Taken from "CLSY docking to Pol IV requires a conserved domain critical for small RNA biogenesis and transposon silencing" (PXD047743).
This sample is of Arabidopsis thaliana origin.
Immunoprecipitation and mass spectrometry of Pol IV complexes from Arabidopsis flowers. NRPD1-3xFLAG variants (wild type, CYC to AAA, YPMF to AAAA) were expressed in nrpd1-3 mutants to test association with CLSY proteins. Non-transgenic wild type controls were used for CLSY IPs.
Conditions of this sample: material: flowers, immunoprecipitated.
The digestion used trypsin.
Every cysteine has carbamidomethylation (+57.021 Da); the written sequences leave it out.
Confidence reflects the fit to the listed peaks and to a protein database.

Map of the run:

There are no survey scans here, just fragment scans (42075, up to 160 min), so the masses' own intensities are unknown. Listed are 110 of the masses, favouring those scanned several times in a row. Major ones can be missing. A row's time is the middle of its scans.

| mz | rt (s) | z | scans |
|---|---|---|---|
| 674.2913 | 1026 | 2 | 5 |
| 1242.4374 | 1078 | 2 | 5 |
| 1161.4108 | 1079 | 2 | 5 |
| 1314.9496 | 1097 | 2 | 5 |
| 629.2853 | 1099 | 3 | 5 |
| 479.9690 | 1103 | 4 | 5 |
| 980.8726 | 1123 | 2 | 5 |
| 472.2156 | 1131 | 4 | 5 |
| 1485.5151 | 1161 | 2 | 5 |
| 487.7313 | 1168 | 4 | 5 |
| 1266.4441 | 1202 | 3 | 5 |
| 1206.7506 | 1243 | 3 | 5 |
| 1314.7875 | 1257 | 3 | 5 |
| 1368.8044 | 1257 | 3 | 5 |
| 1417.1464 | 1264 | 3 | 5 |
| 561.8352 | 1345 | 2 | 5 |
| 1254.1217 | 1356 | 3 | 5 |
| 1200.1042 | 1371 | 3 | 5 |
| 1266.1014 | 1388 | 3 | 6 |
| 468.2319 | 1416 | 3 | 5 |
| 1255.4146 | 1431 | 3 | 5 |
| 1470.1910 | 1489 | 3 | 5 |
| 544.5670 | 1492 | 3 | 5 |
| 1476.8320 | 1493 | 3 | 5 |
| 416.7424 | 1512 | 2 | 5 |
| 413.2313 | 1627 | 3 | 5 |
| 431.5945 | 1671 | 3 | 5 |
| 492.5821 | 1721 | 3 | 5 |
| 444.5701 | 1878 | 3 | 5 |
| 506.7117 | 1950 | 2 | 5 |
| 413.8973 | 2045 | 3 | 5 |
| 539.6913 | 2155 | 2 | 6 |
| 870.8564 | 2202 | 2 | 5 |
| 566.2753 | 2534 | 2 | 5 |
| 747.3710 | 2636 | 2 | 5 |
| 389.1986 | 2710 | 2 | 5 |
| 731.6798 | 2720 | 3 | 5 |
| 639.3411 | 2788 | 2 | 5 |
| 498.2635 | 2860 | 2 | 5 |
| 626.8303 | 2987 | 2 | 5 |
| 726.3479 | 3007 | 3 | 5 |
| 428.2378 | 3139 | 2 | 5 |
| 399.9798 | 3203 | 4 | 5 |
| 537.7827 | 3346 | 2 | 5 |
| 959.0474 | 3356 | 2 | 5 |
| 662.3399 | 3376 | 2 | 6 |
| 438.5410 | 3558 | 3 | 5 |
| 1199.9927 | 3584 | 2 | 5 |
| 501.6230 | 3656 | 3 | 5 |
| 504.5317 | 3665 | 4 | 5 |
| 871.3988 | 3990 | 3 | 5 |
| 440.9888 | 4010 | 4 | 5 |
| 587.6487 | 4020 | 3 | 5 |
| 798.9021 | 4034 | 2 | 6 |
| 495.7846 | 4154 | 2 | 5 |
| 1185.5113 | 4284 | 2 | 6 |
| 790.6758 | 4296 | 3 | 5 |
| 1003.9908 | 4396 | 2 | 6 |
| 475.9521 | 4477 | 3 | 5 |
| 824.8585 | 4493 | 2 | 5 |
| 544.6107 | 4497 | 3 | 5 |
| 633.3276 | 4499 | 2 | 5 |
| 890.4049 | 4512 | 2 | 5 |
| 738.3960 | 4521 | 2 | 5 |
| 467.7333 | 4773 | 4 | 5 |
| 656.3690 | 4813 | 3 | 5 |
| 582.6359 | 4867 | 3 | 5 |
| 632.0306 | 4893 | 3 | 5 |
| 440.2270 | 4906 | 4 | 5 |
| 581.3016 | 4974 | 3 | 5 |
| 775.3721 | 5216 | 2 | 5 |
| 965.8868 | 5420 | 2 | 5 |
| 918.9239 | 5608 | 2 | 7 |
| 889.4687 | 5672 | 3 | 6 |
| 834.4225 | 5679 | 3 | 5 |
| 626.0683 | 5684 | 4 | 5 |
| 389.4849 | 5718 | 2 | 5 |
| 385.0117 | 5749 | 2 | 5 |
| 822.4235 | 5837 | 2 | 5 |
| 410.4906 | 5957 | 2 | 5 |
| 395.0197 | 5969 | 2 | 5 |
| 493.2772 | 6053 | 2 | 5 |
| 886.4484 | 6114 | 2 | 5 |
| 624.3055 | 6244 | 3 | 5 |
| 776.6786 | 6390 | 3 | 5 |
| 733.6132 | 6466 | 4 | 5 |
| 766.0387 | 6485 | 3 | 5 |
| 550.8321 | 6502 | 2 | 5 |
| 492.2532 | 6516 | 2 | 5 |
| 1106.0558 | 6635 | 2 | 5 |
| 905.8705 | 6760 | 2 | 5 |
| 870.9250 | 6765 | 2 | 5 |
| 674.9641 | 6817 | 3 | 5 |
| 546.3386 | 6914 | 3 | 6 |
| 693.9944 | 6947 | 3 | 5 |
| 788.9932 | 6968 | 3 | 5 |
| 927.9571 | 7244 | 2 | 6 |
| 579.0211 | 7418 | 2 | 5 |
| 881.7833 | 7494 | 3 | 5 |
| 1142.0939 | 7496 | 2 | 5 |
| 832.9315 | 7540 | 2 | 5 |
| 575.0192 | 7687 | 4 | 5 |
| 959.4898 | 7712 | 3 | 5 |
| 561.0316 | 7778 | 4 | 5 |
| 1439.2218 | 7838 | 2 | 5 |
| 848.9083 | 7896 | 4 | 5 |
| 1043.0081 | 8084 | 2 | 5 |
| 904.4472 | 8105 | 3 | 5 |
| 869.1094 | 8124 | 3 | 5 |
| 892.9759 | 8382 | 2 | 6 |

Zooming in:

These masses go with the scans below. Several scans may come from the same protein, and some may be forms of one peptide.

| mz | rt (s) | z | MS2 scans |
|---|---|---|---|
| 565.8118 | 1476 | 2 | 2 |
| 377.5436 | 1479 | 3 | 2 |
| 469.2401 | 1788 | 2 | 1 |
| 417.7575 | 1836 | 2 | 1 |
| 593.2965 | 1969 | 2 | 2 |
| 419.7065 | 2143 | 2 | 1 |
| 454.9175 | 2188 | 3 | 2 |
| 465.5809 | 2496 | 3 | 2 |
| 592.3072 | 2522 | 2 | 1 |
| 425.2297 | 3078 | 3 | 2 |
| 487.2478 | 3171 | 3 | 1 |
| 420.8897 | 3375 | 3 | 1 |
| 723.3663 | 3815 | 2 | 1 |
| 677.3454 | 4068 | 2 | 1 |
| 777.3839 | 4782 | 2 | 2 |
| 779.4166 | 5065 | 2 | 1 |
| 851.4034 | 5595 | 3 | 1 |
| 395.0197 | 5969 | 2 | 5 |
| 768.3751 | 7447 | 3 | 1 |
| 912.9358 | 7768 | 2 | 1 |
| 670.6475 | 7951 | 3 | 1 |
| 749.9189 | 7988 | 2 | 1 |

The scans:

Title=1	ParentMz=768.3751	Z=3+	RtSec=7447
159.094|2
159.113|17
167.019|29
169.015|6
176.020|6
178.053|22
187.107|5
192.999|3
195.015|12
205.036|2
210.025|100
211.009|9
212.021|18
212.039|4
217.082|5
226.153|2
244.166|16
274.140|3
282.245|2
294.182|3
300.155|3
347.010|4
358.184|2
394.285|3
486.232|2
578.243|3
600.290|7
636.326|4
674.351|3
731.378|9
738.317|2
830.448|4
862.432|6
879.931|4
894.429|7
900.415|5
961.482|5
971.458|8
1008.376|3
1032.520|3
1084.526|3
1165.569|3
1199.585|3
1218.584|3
Assigned peaks: 244.166: y(2); 674.351: y(6); 731.378: y(7); 830.448: y(8); 961.482: y(9); 1032.520: y(10); 1218.584: y(12); 900.415: b(8); 971.458: b(9); 486.232: b(9)++; 1084.526: b(10); 1199.585: b(11); 600.290: b(11)++; 226.153: y(2)-H2O
First choice: ASRVENQDAIDAAMVGMLADPK with an M+1 precursor
Confidence: strong, 90%
Other possibilities: nothing close

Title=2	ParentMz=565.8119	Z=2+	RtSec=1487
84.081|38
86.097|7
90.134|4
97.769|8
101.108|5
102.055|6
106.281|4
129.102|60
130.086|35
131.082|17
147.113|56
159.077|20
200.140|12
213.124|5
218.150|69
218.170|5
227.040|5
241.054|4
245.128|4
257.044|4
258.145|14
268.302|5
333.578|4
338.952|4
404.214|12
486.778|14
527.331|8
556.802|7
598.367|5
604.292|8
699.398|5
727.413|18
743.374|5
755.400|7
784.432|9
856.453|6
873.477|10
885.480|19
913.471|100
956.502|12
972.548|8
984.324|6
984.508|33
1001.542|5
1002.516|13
Assigned peaks: 147.113: y(1); 218.150: y(2); 404.214: y(4); 604.292: y(6); 873.477: y(8); 972.548: y(9); 486.778: y(9)++; 159.077: b(2); 258.145: b(3); 527.331: b(5); 598.367: b(6); 727.413: b(7); 784.432: b(8); 913.471: b(9); 984.508: b(10); 129.102: y(1)-H2O; 130.086: y(1)-NH3; 200.140: y(2)-H2O; 743.374: y(7)-NH3; 856.453: y(8)-NH3; 131.082: a(2); 885.480: a(9); 556.802: p-H2O++; 84.081: immonium K-NH3; 86.097: immonium L/I; 101.108: immonium K; 102.055: immonium E
First choice: SAVIRAEGEAK
Confidence: very strong, 99%
Other possibilities: nothing close

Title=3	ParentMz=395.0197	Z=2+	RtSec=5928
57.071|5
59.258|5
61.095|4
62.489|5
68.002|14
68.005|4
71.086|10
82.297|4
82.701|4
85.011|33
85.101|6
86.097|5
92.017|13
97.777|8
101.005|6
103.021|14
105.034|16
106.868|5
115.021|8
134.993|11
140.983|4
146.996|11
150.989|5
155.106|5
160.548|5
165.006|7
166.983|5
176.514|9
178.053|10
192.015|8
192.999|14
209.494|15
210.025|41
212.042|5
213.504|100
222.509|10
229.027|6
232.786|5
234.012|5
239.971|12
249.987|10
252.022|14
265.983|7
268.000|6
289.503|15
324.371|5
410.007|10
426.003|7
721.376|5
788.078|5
Assigned peaks: no ion series assigned
First choice: unknown

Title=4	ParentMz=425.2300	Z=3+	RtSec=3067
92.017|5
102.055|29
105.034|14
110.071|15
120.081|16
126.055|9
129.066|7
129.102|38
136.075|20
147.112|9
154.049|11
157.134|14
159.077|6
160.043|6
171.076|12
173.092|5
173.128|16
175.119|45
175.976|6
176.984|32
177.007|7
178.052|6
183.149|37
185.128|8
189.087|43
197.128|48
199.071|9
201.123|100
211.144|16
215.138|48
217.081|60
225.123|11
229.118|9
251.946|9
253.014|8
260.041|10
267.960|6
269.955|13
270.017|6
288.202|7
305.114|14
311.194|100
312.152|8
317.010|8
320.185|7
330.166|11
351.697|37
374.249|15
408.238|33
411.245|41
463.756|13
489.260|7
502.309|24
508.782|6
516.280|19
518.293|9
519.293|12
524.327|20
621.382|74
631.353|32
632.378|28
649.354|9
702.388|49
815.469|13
Assigned peaks: 175.119: y(1); 374.249: y(3); 502.309: y(4); 631.353: y(5); 702.388: y(6); 351.697: y(6)++; 815.469: y(7); 408.238: y(7)++; 516.280: y(9)++; 330.166: b(3); 463.756: y(8)-H2O++; 225.123: b(2)-H2O; 312.152: b(3)-H2O; 102.055: a(1); 215.138: a(2)
First choice: ELSEIAEQAKR
Confidence: very strong, 99%
Other possibilities: nothing close

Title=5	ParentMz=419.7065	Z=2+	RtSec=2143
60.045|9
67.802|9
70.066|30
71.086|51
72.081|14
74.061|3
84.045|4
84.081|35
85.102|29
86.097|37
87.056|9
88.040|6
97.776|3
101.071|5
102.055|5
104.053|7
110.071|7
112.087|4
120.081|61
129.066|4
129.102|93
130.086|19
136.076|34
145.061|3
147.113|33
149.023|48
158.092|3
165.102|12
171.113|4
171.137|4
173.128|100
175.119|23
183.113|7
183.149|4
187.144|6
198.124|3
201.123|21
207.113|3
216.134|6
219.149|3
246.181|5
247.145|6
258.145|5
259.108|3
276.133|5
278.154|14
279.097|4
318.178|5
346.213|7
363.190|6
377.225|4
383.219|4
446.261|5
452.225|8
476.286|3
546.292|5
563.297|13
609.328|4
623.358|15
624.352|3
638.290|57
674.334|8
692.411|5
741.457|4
Assigned peaks: 175.119: y(1); 452.225: y(3); 638.290: y(5); 201.123: b(2); 258.145: b(3); 158.092: y(1)-NH3; 183.113: b(2)-H2O; 60.045: a(1); 173.128: a(2); 84.045: immonium E-H2O; 86.097: immonium L/I; 87.056: immonium N; 102.055: immonium E; 112.087: immonium R-NH3; 136.076: immonium Y
First choice: SLGENYR
Confidence: moderate, 80%
Other possibilities: nothing close

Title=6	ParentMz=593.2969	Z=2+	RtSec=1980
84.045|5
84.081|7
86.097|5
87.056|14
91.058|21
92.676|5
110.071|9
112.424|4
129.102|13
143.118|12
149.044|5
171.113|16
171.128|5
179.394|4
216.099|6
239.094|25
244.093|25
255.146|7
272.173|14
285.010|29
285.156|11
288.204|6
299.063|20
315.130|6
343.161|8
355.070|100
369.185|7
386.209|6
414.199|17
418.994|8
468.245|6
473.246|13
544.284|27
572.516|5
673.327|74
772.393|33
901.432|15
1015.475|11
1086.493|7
Assigned peaks: 272.173: y(2); 473.246: y(4); 544.284: y(5); 673.327: y(6); 772.393: y(7); 901.432: y(8); 1015.475: y(9); 171.113: b(2); 285.156: b(3); 414.199: b(4); 255.146: y(2)-NH3; 369.185: y(3)-NH3; 143.118: a(2); 216.099: int NE-CO; 244.093: int NE; 315.130: int ANE; 343.161: int NEV; 84.045: immonium E-H2O; 87.056: immonium N
First choice: VANEVEASNPR
Confidence: very strong, 99%
Other possibilities: nothing close

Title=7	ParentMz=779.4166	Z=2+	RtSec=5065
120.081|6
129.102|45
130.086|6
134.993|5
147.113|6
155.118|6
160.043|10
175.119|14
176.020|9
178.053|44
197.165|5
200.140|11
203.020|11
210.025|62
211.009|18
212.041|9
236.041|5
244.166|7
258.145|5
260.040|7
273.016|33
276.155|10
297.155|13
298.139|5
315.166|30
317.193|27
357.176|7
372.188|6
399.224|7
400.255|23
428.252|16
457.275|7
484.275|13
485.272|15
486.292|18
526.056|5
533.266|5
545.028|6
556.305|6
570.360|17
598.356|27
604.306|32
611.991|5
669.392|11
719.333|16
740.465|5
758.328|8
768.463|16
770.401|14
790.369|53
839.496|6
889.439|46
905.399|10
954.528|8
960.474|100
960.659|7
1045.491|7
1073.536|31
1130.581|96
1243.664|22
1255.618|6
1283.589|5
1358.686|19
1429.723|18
Assigned peaks: 175.119: y(1); 317.193: y(3); 533.266: y(5); 604.306: y(6); 719.333: y(7); 790.369: y(8); 889.439: y(9); 960.474: y(10); 1130.581: y(12); 1243.664: y(13); 1358.686: y(14); 1429.723: y(15); 200.140: b(2); 315.166: b(3); 428.252: b(4); 485.272: b(5); 598.356: b(6); 669.392: b(7); 768.463: b(8); 839.496: b(9); 954.528: b(10); 297.155: b(3)-H2O; 298.139: b(3)-NH3; 400.255: a(4); 457.275: a(5); 570.360: a(6); 740.465: a(8); 357.176: int ADIG; 399.224: int DIGI
First choice: KADIGIAVADATDAAR
Confidence: very strong, 99%
Other possibilities: nothing close

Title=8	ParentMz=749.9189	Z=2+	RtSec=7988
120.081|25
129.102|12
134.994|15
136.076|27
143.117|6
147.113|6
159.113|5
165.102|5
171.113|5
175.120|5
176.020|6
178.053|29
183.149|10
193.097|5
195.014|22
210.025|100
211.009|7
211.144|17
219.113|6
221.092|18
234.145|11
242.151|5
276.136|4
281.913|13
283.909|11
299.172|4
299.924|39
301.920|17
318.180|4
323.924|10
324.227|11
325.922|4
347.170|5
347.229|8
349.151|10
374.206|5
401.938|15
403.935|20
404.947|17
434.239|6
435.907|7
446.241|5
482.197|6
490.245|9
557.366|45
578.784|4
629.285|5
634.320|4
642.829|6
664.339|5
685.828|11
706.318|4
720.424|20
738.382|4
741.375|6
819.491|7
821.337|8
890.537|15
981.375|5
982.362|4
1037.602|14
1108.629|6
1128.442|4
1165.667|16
Assigned peaks: 147.113: y(1); 234.145: y(2); 347.229: y(3); 557.366: y(5); 720.424: y(6); 819.491: y(7); 890.537: y(8); 1037.602: y(9); 1108.629: y(10); 1165.667: y(11); 221.092: b(2); 129.102: y(1)-H2O; 193.097: a(2); 242.151: int IGA; 276.136: int GAF; 299.172: int GIGA; 318.180: int FAV; 324.227: int PLI; 347.170: int GAFA; 374.206: int YPL; 120.081: immonium F; 136.076: immonium Y
First choice: YGIGAFAVYPLISK
Confidence: very strong, 99%
Other possibilities: nothing close

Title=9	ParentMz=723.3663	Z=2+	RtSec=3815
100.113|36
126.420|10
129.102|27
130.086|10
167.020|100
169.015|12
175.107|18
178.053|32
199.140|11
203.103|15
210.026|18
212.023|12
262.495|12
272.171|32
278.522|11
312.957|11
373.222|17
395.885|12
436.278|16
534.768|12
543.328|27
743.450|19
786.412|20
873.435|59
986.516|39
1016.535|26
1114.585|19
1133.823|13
Assigned peaks: 272.171: y(2); 373.222: y(3); 543.328: y(5); 786.412: y(7); 873.435: y(8); 986.516: y(9); 1114.585: y(10); 203.103: b(2); 175.107: a(2)
First choice: TTEQLSNEGLTPR
Confidence: very strong, 99%
Other possibilities: nothing close

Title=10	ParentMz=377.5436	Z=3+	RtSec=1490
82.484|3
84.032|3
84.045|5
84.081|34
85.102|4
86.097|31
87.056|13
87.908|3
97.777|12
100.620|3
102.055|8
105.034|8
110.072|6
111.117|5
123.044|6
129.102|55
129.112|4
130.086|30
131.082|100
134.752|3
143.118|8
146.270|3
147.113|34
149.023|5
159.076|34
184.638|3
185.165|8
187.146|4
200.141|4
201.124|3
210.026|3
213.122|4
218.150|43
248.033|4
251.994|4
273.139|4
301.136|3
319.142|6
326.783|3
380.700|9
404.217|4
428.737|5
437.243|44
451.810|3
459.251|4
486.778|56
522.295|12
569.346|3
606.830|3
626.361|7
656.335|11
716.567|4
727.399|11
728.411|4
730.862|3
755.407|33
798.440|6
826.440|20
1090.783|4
Same neutral mass as scan 2, in a different charge state and at about the same time. Shared peaks include scan 2's b(2), y(1), y(2), y(4) and y(9)++.
Assigned peaks: 147.113: y(1); 218.150: y(2); 404.217: y(4); 380.700: y(7)++; 437.243: y(8)++; 486.778: y(9)++; 522.295: y(10)++; 159.076: b(2); 129.102: y(1)-H2O; 130.086: y(1)-NH3; 200.141: y(2)-H2O; 201.124: y(2)-NH3; 131.082: a(2); 84.045: immonium E-H2O; 84.081: immonium K-NH3; 86.097: immonium L/I; 102.055: immonium E
First choice: SAVIRAEGEAK
Confidence: very strong, 99%
Other possibilities: nothing close

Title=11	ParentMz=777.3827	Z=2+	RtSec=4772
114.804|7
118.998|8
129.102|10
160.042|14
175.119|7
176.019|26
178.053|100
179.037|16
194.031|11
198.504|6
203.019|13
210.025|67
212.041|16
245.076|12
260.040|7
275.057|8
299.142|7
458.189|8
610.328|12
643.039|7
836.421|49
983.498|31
Assigned peaks: 175.119: y(1); 610.328: y(5); 836.421: y(7); 983.498: y(8); 245.076: b(2); 458.189: b(4)
First choice: EDVNIFPEKGSYR
Confidence: very strong, 99%
Other possibilities: nothing close

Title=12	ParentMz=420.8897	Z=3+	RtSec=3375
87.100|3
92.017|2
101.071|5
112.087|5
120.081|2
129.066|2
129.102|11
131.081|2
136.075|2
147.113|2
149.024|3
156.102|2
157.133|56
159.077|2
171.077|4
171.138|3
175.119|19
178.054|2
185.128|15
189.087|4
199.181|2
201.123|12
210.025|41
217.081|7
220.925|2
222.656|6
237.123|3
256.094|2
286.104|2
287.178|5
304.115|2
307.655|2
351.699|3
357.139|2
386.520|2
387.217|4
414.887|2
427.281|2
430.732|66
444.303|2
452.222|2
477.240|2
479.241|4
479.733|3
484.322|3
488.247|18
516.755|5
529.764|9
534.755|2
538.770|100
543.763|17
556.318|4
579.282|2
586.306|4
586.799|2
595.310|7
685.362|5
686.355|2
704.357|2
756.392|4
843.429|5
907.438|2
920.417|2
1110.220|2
Assigned peaks: 175.119: y(1); 444.303: y(3); 222.656: y(3)++; 287.178: y(4)++; 351.699: y(5)++; 387.217: y(6)++; 430.732: y(7)++; 488.247: y(8)++; 538.770: y(9)++; 595.310: y(10)++; 185.128: b(2); 427.281: y(3)-NH3; 556.318: y(4)-NH3; 685.362: y(5)-NH3; 843.429: y(7)-NH3; 479.241: y(8)-H2O++; 479.733: y(8)-NH3++; 529.764: y(9)-H2O++; 586.306: y(10)-H2O++; 586.799: y(10)-NH3++; 157.133: a(2); 414.887: p-H2O+++; 131.081: int SA-CO; 159.077: int SA; 189.087: int TD-CO; 217.081: int TD; 286.104: int TDS-H2O; 304.115: int TDS; 112.087: immonium R-NH3
First choice: ALTDSAEELRR
Confidence: very strong, 99%
Other possibilities: nothing close

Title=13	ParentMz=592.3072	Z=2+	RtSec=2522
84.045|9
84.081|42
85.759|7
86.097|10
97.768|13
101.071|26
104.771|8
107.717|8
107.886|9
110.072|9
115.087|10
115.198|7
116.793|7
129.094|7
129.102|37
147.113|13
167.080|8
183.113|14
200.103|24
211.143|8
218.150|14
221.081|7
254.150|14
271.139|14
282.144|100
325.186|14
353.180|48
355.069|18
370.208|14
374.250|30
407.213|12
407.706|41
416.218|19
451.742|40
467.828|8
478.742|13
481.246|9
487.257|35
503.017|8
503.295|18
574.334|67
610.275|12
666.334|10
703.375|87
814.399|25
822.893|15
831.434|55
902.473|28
Assigned peaks: 147.113: y(1); 218.150: y(2); 374.250: y(3); 503.295: y(4); 574.334: y(5); 703.375: y(6); 831.434: y(7); 416.218: y(7)++; 902.473: y(8); 451.742: y(8)++; 487.257: y(9)++; 282.144: b(3); 353.180: b(4); 481.246: b(5); 610.275: b(6); 129.102: y(1)-H2O; 814.399: y(7)-NH3; 407.213: y(7)-H2O++; 407.706: y(7)-NH3++; 478.742: y(9)-NH3++; 84.045: a(1); 183.113: a(2); 254.150: a(3); 325.186: a(4); 200.103: int AQ; 271.139: int AAQ; 370.208: int VAAQ; 84.081: immonium K-NH3; 101.071: immonium Q
First choice: (pyro)-QVAAQEAERAK
Confidence: very strong, 99%
Other possibilities: nothing close

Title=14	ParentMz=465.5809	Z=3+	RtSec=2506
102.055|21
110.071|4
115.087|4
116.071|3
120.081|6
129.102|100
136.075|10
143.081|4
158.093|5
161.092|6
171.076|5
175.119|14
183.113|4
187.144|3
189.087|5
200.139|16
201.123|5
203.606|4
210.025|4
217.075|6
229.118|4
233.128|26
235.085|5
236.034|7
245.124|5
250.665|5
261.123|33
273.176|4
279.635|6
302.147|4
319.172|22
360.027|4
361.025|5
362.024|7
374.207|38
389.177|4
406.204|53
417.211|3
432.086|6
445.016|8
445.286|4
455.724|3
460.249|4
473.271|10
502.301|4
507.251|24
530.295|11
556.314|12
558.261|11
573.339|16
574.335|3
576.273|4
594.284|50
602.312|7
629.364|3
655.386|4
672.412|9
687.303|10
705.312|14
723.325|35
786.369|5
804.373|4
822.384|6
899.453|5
Assigned peaks: 175.119: y(1); 319.172: y(3); 406.204: y(4); 203.606: y(4)++; 507.251: y(5); 594.284: y(6); 723.325: y(7); 200.139: b(2); 573.339: b(5); 672.412: b(6); 158.093: y(1)-NH3; 245.124: y(2)-NH3; 302.147: y(3)-NH3; 389.177: y(4)-NH3; 576.273: y(6)-H2O; 705.312: y(7)-H2O; 183.113: b(2)-NH3; 556.314: b(5)-NH3; 655.386: b(6)-NH3; 161.092: int ST-CO; 171.076: int ST-H2O; 189.087: int ST; 201.123: int VE-CO; 229.118: int VE; 233.128: int PY-CO; 261.123: int PY; 374.207: int PYL; 473.271: int PYLV; 502.301: int KPYL; 102.055: immonium E; 136.075: immonium Y
First choice: AKPYLVESTSGSR
Confidence: very strong, 98%
Other possibilities: nothing close

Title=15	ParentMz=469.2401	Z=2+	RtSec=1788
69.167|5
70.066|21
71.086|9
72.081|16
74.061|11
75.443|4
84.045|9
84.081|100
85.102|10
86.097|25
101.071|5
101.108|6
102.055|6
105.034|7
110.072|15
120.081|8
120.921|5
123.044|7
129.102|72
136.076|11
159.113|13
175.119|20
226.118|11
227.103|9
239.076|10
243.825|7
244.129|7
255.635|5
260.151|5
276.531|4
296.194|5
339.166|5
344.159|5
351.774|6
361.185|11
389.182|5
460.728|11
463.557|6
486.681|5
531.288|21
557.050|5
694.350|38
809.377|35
Assigned peaks: 175.119: y(1); 361.185: y(3); 531.288: y(5); 694.350: y(6); 809.377: y(7); 244.129: b(2); 344.159: y(3)-NH3; 339.166: y(6)-NH3++; 226.118: b(2)-H2O; 227.103: b(2)-NH3; 389.182: b(3)-H2O; 101.108: a(1); 460.728: p-NH3++; 84.045: immonium E-H2O; 84.081: immonium K-NH3; 86.097: immonium L/I; 102.055: immonium E; 136.076: immonium Y
First choice: KDYGIGER
Confidence: very strong, 99%
Other possibilities: nothing close

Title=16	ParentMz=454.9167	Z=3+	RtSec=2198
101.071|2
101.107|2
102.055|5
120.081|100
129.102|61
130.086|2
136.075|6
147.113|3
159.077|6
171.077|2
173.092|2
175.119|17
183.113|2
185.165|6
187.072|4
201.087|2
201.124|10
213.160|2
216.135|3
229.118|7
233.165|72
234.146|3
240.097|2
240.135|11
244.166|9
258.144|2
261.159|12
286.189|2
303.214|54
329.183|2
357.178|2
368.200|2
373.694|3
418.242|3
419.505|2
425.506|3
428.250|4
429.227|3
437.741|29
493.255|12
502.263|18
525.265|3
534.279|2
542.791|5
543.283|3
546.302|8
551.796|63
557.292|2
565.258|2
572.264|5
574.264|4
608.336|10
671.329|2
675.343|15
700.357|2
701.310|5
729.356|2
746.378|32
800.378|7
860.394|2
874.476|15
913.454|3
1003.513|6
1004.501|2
Assigned peaks: 175.119: y(1); 303.214: y(2); 418.242: y(3); 546.302: y(4); 675.343: y(5); 746.378: y(6); 373.694: y(6)++; 874.476: y(7); 437.741: y(7)++; 1003.513: y(8); 502.263: y(8)++; 551.796: y(9)++; 368.200: y(9)+++; 608.336: y(10)++; 261.159: b(2); 286.189: y(2)-NH3; 729.356: y(6)-NH3; 429.227: y(7)-NH3++; 493.255: y(8)-H2O++; 542.791: y(9)-H2O++; 543.283: y(9)-NH3++; 233.165: a(2); 173.092: int AE-CO; 185.165: int IV-CO; 201.087: int AE; 201.124: int VE-CO; 213.160: int IV; 229.118: int VE; 240.135: int EK-H2O; 258.144: int EK; 329.183: int EKA; 428.250: int VEKA; 101.071: immonium Q; 101.107: immonium K; 102.055: immonium E; 120.081: immonium F
First choice: FIVEKAEQDKR
Confidence: very strong, 99%
Other possibilities: nothing close

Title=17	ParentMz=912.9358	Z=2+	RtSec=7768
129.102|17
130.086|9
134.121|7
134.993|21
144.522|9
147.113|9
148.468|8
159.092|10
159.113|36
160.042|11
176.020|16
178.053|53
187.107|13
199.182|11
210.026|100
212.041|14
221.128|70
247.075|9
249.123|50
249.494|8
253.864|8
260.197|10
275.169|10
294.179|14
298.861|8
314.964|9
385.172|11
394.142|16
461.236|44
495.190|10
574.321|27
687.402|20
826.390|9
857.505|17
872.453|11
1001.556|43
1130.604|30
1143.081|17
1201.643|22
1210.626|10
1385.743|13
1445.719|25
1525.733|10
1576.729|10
Assigned peaks: 147.113: y(1); 275.169: y(2); 461.236: y(4); 574.321: y(5); 687.402: y(6); 857.505: y(8); 1001.556: y(10); 1130.604: y(11); 1201.643: y(12); 1445.719: y(14); 1576.729: y(15); 249.123: b(2); 495.190: b(4); 129.102: y(1)-H2O; 130.086: y(1)-NH3; 221.128: a(2); 247.075: int MD; 394.142: int FMD
First choice: TFMDEAESGGLLLGEQK
Confidence: very strong, 99%
Other possibilities: nothing close

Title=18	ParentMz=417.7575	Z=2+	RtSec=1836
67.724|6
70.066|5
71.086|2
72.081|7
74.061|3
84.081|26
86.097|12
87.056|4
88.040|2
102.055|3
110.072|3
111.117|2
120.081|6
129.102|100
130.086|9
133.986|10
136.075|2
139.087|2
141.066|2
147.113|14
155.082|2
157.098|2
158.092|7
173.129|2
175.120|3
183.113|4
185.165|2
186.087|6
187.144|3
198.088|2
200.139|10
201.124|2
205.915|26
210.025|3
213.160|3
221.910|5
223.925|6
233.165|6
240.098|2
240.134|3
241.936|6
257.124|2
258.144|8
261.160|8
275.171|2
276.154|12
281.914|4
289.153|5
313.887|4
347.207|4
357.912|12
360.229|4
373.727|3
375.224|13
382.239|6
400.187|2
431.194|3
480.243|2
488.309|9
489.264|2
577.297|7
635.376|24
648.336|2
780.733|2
Assigned peaks: 147.113: y(1); 276.154: y(2); 375.224: y(3); 488.309: y(4); 635.376: y(5); 382.239: y(6)++; 200.139: b(2); 347.207: b(3); 129.102: y(1)-H2O; 130.086: y(1)-NH3; 258.144: y(2)-H2O; 373.727: y(6)-NH3++; 183.113: b(2)-NH3; 360.229: int FIV; 72.081: immonium V; 84.081: immonium K-NH3; 86.097: immonium L/I; 102.055: immonium E; 120.081: immonium F
First choice: AKFIVEK
Confidence: very strong, 99%
Other possibilities: nothing close

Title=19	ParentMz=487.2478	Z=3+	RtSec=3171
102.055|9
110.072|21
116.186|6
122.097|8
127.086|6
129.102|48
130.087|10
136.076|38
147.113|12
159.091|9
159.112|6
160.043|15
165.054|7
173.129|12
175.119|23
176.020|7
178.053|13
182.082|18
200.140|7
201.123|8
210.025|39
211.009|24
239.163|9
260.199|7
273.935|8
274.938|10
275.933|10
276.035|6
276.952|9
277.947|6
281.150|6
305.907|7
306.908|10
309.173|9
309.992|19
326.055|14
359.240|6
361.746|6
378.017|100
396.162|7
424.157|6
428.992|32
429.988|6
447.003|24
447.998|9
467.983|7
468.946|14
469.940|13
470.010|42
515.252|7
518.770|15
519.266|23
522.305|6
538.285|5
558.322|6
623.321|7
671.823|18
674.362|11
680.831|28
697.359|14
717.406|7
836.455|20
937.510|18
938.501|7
Assigned peaks: 175.119: y(1); 359.240: y(3); 522.305: y(4); 836.455: y(7); 937.510: y(8); 623.321: y(12)++; 680.831: y(13)++; 671.823: y(13)-H2O++; 110.072: immonium H; 136.076: immonium Y
First choice: VN(deam)GGGHTSQVYAIR
Confidence: moderate, 70%
Other possibilities: nothing close

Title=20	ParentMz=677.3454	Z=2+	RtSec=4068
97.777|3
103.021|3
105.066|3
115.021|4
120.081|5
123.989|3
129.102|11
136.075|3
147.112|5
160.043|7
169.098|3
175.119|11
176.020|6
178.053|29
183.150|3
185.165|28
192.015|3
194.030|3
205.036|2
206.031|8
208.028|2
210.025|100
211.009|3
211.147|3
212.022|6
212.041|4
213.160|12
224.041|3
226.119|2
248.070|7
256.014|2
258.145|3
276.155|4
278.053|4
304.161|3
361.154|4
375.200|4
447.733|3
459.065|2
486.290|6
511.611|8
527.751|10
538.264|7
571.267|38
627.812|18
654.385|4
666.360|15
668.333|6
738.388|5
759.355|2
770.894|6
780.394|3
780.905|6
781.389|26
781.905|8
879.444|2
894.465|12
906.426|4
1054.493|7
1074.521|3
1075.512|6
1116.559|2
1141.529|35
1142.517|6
Assigned peaks: 175.119: y(1); 304.161: y(2); 375.200: y(3); 538.264: y(4); 666.360: y(5); 781.389: y(6); 894.465: y(7); 447.733: y(7)++; 1054.493: y(8); 527.751: y(8)++; 1141.529: y(9); 571.267: y(9)++; 627.812: y(10)++; 213.160: b(2); 185.165: a(2); 668.333: p-H2O++; 248.070: int SC; 361.154: int LSC; 136.075: immonium Y
First choice: VLSCIDKYAER
Confidence: very strong, 99%
Other possibilities: nothing close

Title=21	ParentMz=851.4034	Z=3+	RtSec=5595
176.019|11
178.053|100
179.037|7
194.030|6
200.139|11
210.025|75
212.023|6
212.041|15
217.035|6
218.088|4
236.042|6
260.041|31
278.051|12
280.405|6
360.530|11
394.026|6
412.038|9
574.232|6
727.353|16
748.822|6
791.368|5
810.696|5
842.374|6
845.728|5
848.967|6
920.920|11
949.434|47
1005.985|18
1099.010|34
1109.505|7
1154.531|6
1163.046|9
Assigned peaks: 727.353: y(13)++; 920.920: y(17)++; 949.434: y(18)++; 1005.985: y(19)++; 1099.010: y(21)++; 1163.046: y(22)++; 1154.531: y(22)-NH3++; 200.139: a(2); 845.728: p-NH3+++
First choice: NLQGELGGQSDGFVSENDRSSLSR
Confidence: strong, 90%
Other possibilities: nothing close

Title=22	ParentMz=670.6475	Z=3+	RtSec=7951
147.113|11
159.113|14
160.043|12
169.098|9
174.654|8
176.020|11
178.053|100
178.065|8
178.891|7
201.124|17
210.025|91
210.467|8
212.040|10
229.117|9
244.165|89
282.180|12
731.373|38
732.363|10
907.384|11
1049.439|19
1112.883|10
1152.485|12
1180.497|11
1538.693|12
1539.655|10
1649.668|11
Assigned peaks: 147.113: y(1); 244.165: y(2); 731.373: y(7); 229.117: b(2); 1049.439: b(10); 1180.497: b(11); 201.124: a(2)
First choice: VENQDAIDAAMVGMLADPK, carrying a sodium ion in place of a proton (+21.982 Da) at an undetermined site
Confidence: weak, 40%
Other possibilities: nothing close

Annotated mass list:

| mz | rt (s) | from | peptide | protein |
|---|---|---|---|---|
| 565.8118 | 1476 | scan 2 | SAVIRAEGEAK | PHB6 |
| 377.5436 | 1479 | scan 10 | SAVIRAEGEAK | PHB6 |
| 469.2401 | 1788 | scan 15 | KDYGIGER | AHA1 |
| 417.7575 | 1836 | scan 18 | AKFIVEK | PHB6 (or a close relative) |
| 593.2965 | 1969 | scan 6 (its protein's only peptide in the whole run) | VANEVEASNPR | CALS1 (or a close relative) (rests on one peptide) |
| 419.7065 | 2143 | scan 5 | SLGENYR (uncertain) | PHB6, if the peptide is right |
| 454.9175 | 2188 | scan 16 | FIVEKAEQDKR | PHB6 (or a close relative) |
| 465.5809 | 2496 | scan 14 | AKPYLVESTSGSR | PHB6 |
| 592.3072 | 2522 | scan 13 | (pyro)-QVAAQEAERAK | PHB6 (or a close relative) |
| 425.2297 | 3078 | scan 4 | ELSEIAEQAKR | AHA1 (or a close relative) |
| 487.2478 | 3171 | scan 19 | VN(deam)GGGHTSQVYAIR (uncertain) | RPS16A (or a close relative), if the peptide is right |
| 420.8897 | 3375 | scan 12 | ALTDSAEELRR | Transmembrane protein (A0A1I9LQC2) |
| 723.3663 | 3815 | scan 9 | TTEQLSNEGLTPR | CALS12 |
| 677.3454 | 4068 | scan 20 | VLSCIDKYAER | AHA1 |
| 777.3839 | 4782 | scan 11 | EDVNIFPEKGSYR | AHA1 |
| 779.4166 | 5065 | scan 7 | KADIGIAVADATDAAR | AHA1 (or a close relative) |
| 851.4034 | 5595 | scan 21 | NLQGELGGQSDGFVSENDRSSLSR | CALS12 |
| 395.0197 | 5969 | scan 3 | unknown | - |
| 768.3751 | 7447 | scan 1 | ASRVENQDAIDAAMVGMLADPK with an M+1 precursor | AHA1 (or a close relative) |
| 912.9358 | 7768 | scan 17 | TFMDEAESGGLLLGEQK | Transmembrane protein (A0A1I9LQC2) |
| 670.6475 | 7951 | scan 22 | VENQDAIDAAMVGMLADPK plus a sodium ion in place of a proton (+21.982 Da), site not determined (only a guess) | AHA1 (or a close relative), if the peptide is right |
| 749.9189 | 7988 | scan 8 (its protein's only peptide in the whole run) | YGIGAFAVYPLISK | Beta-galactosidase (A0A654FBC0) (rests on one peptide) |

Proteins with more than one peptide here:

- Scans 1, 4, 7, 11, 15 and 20: 6 peptides of ATPase 1, plasma membrane-type (AHA1, P20649). These scans cover residues 365-386, 443-453, 598-613, 864-871 and 889-912 of its 949 residues. 3 of the peptides could also come from a close relative. Scan 22 may belong here too.
- Scans 2, 10, 13, 14, 16 and 18: 5 peptides of Prohibitin-6, mitochondrial (PHB6, Q9SIL6). These scans cover residues 78-90 and 194-226 of its 286 residues. 3 of the peptides could also come from a close relative. Scan 5 may belong here too.
- Scans 9 and 21: 2 peptides of Callose synthase 12 (CALS12, Q9ZT82). These scans cover residues 823-835 and 1027-1050 of its 1780 residues.
- Scans 12 and 17: 2 peptides of Transmembrane protein (At3g28720, A0A1I9LQC2). These scans cover residues 390-406 and 458-468 of its 736 residues.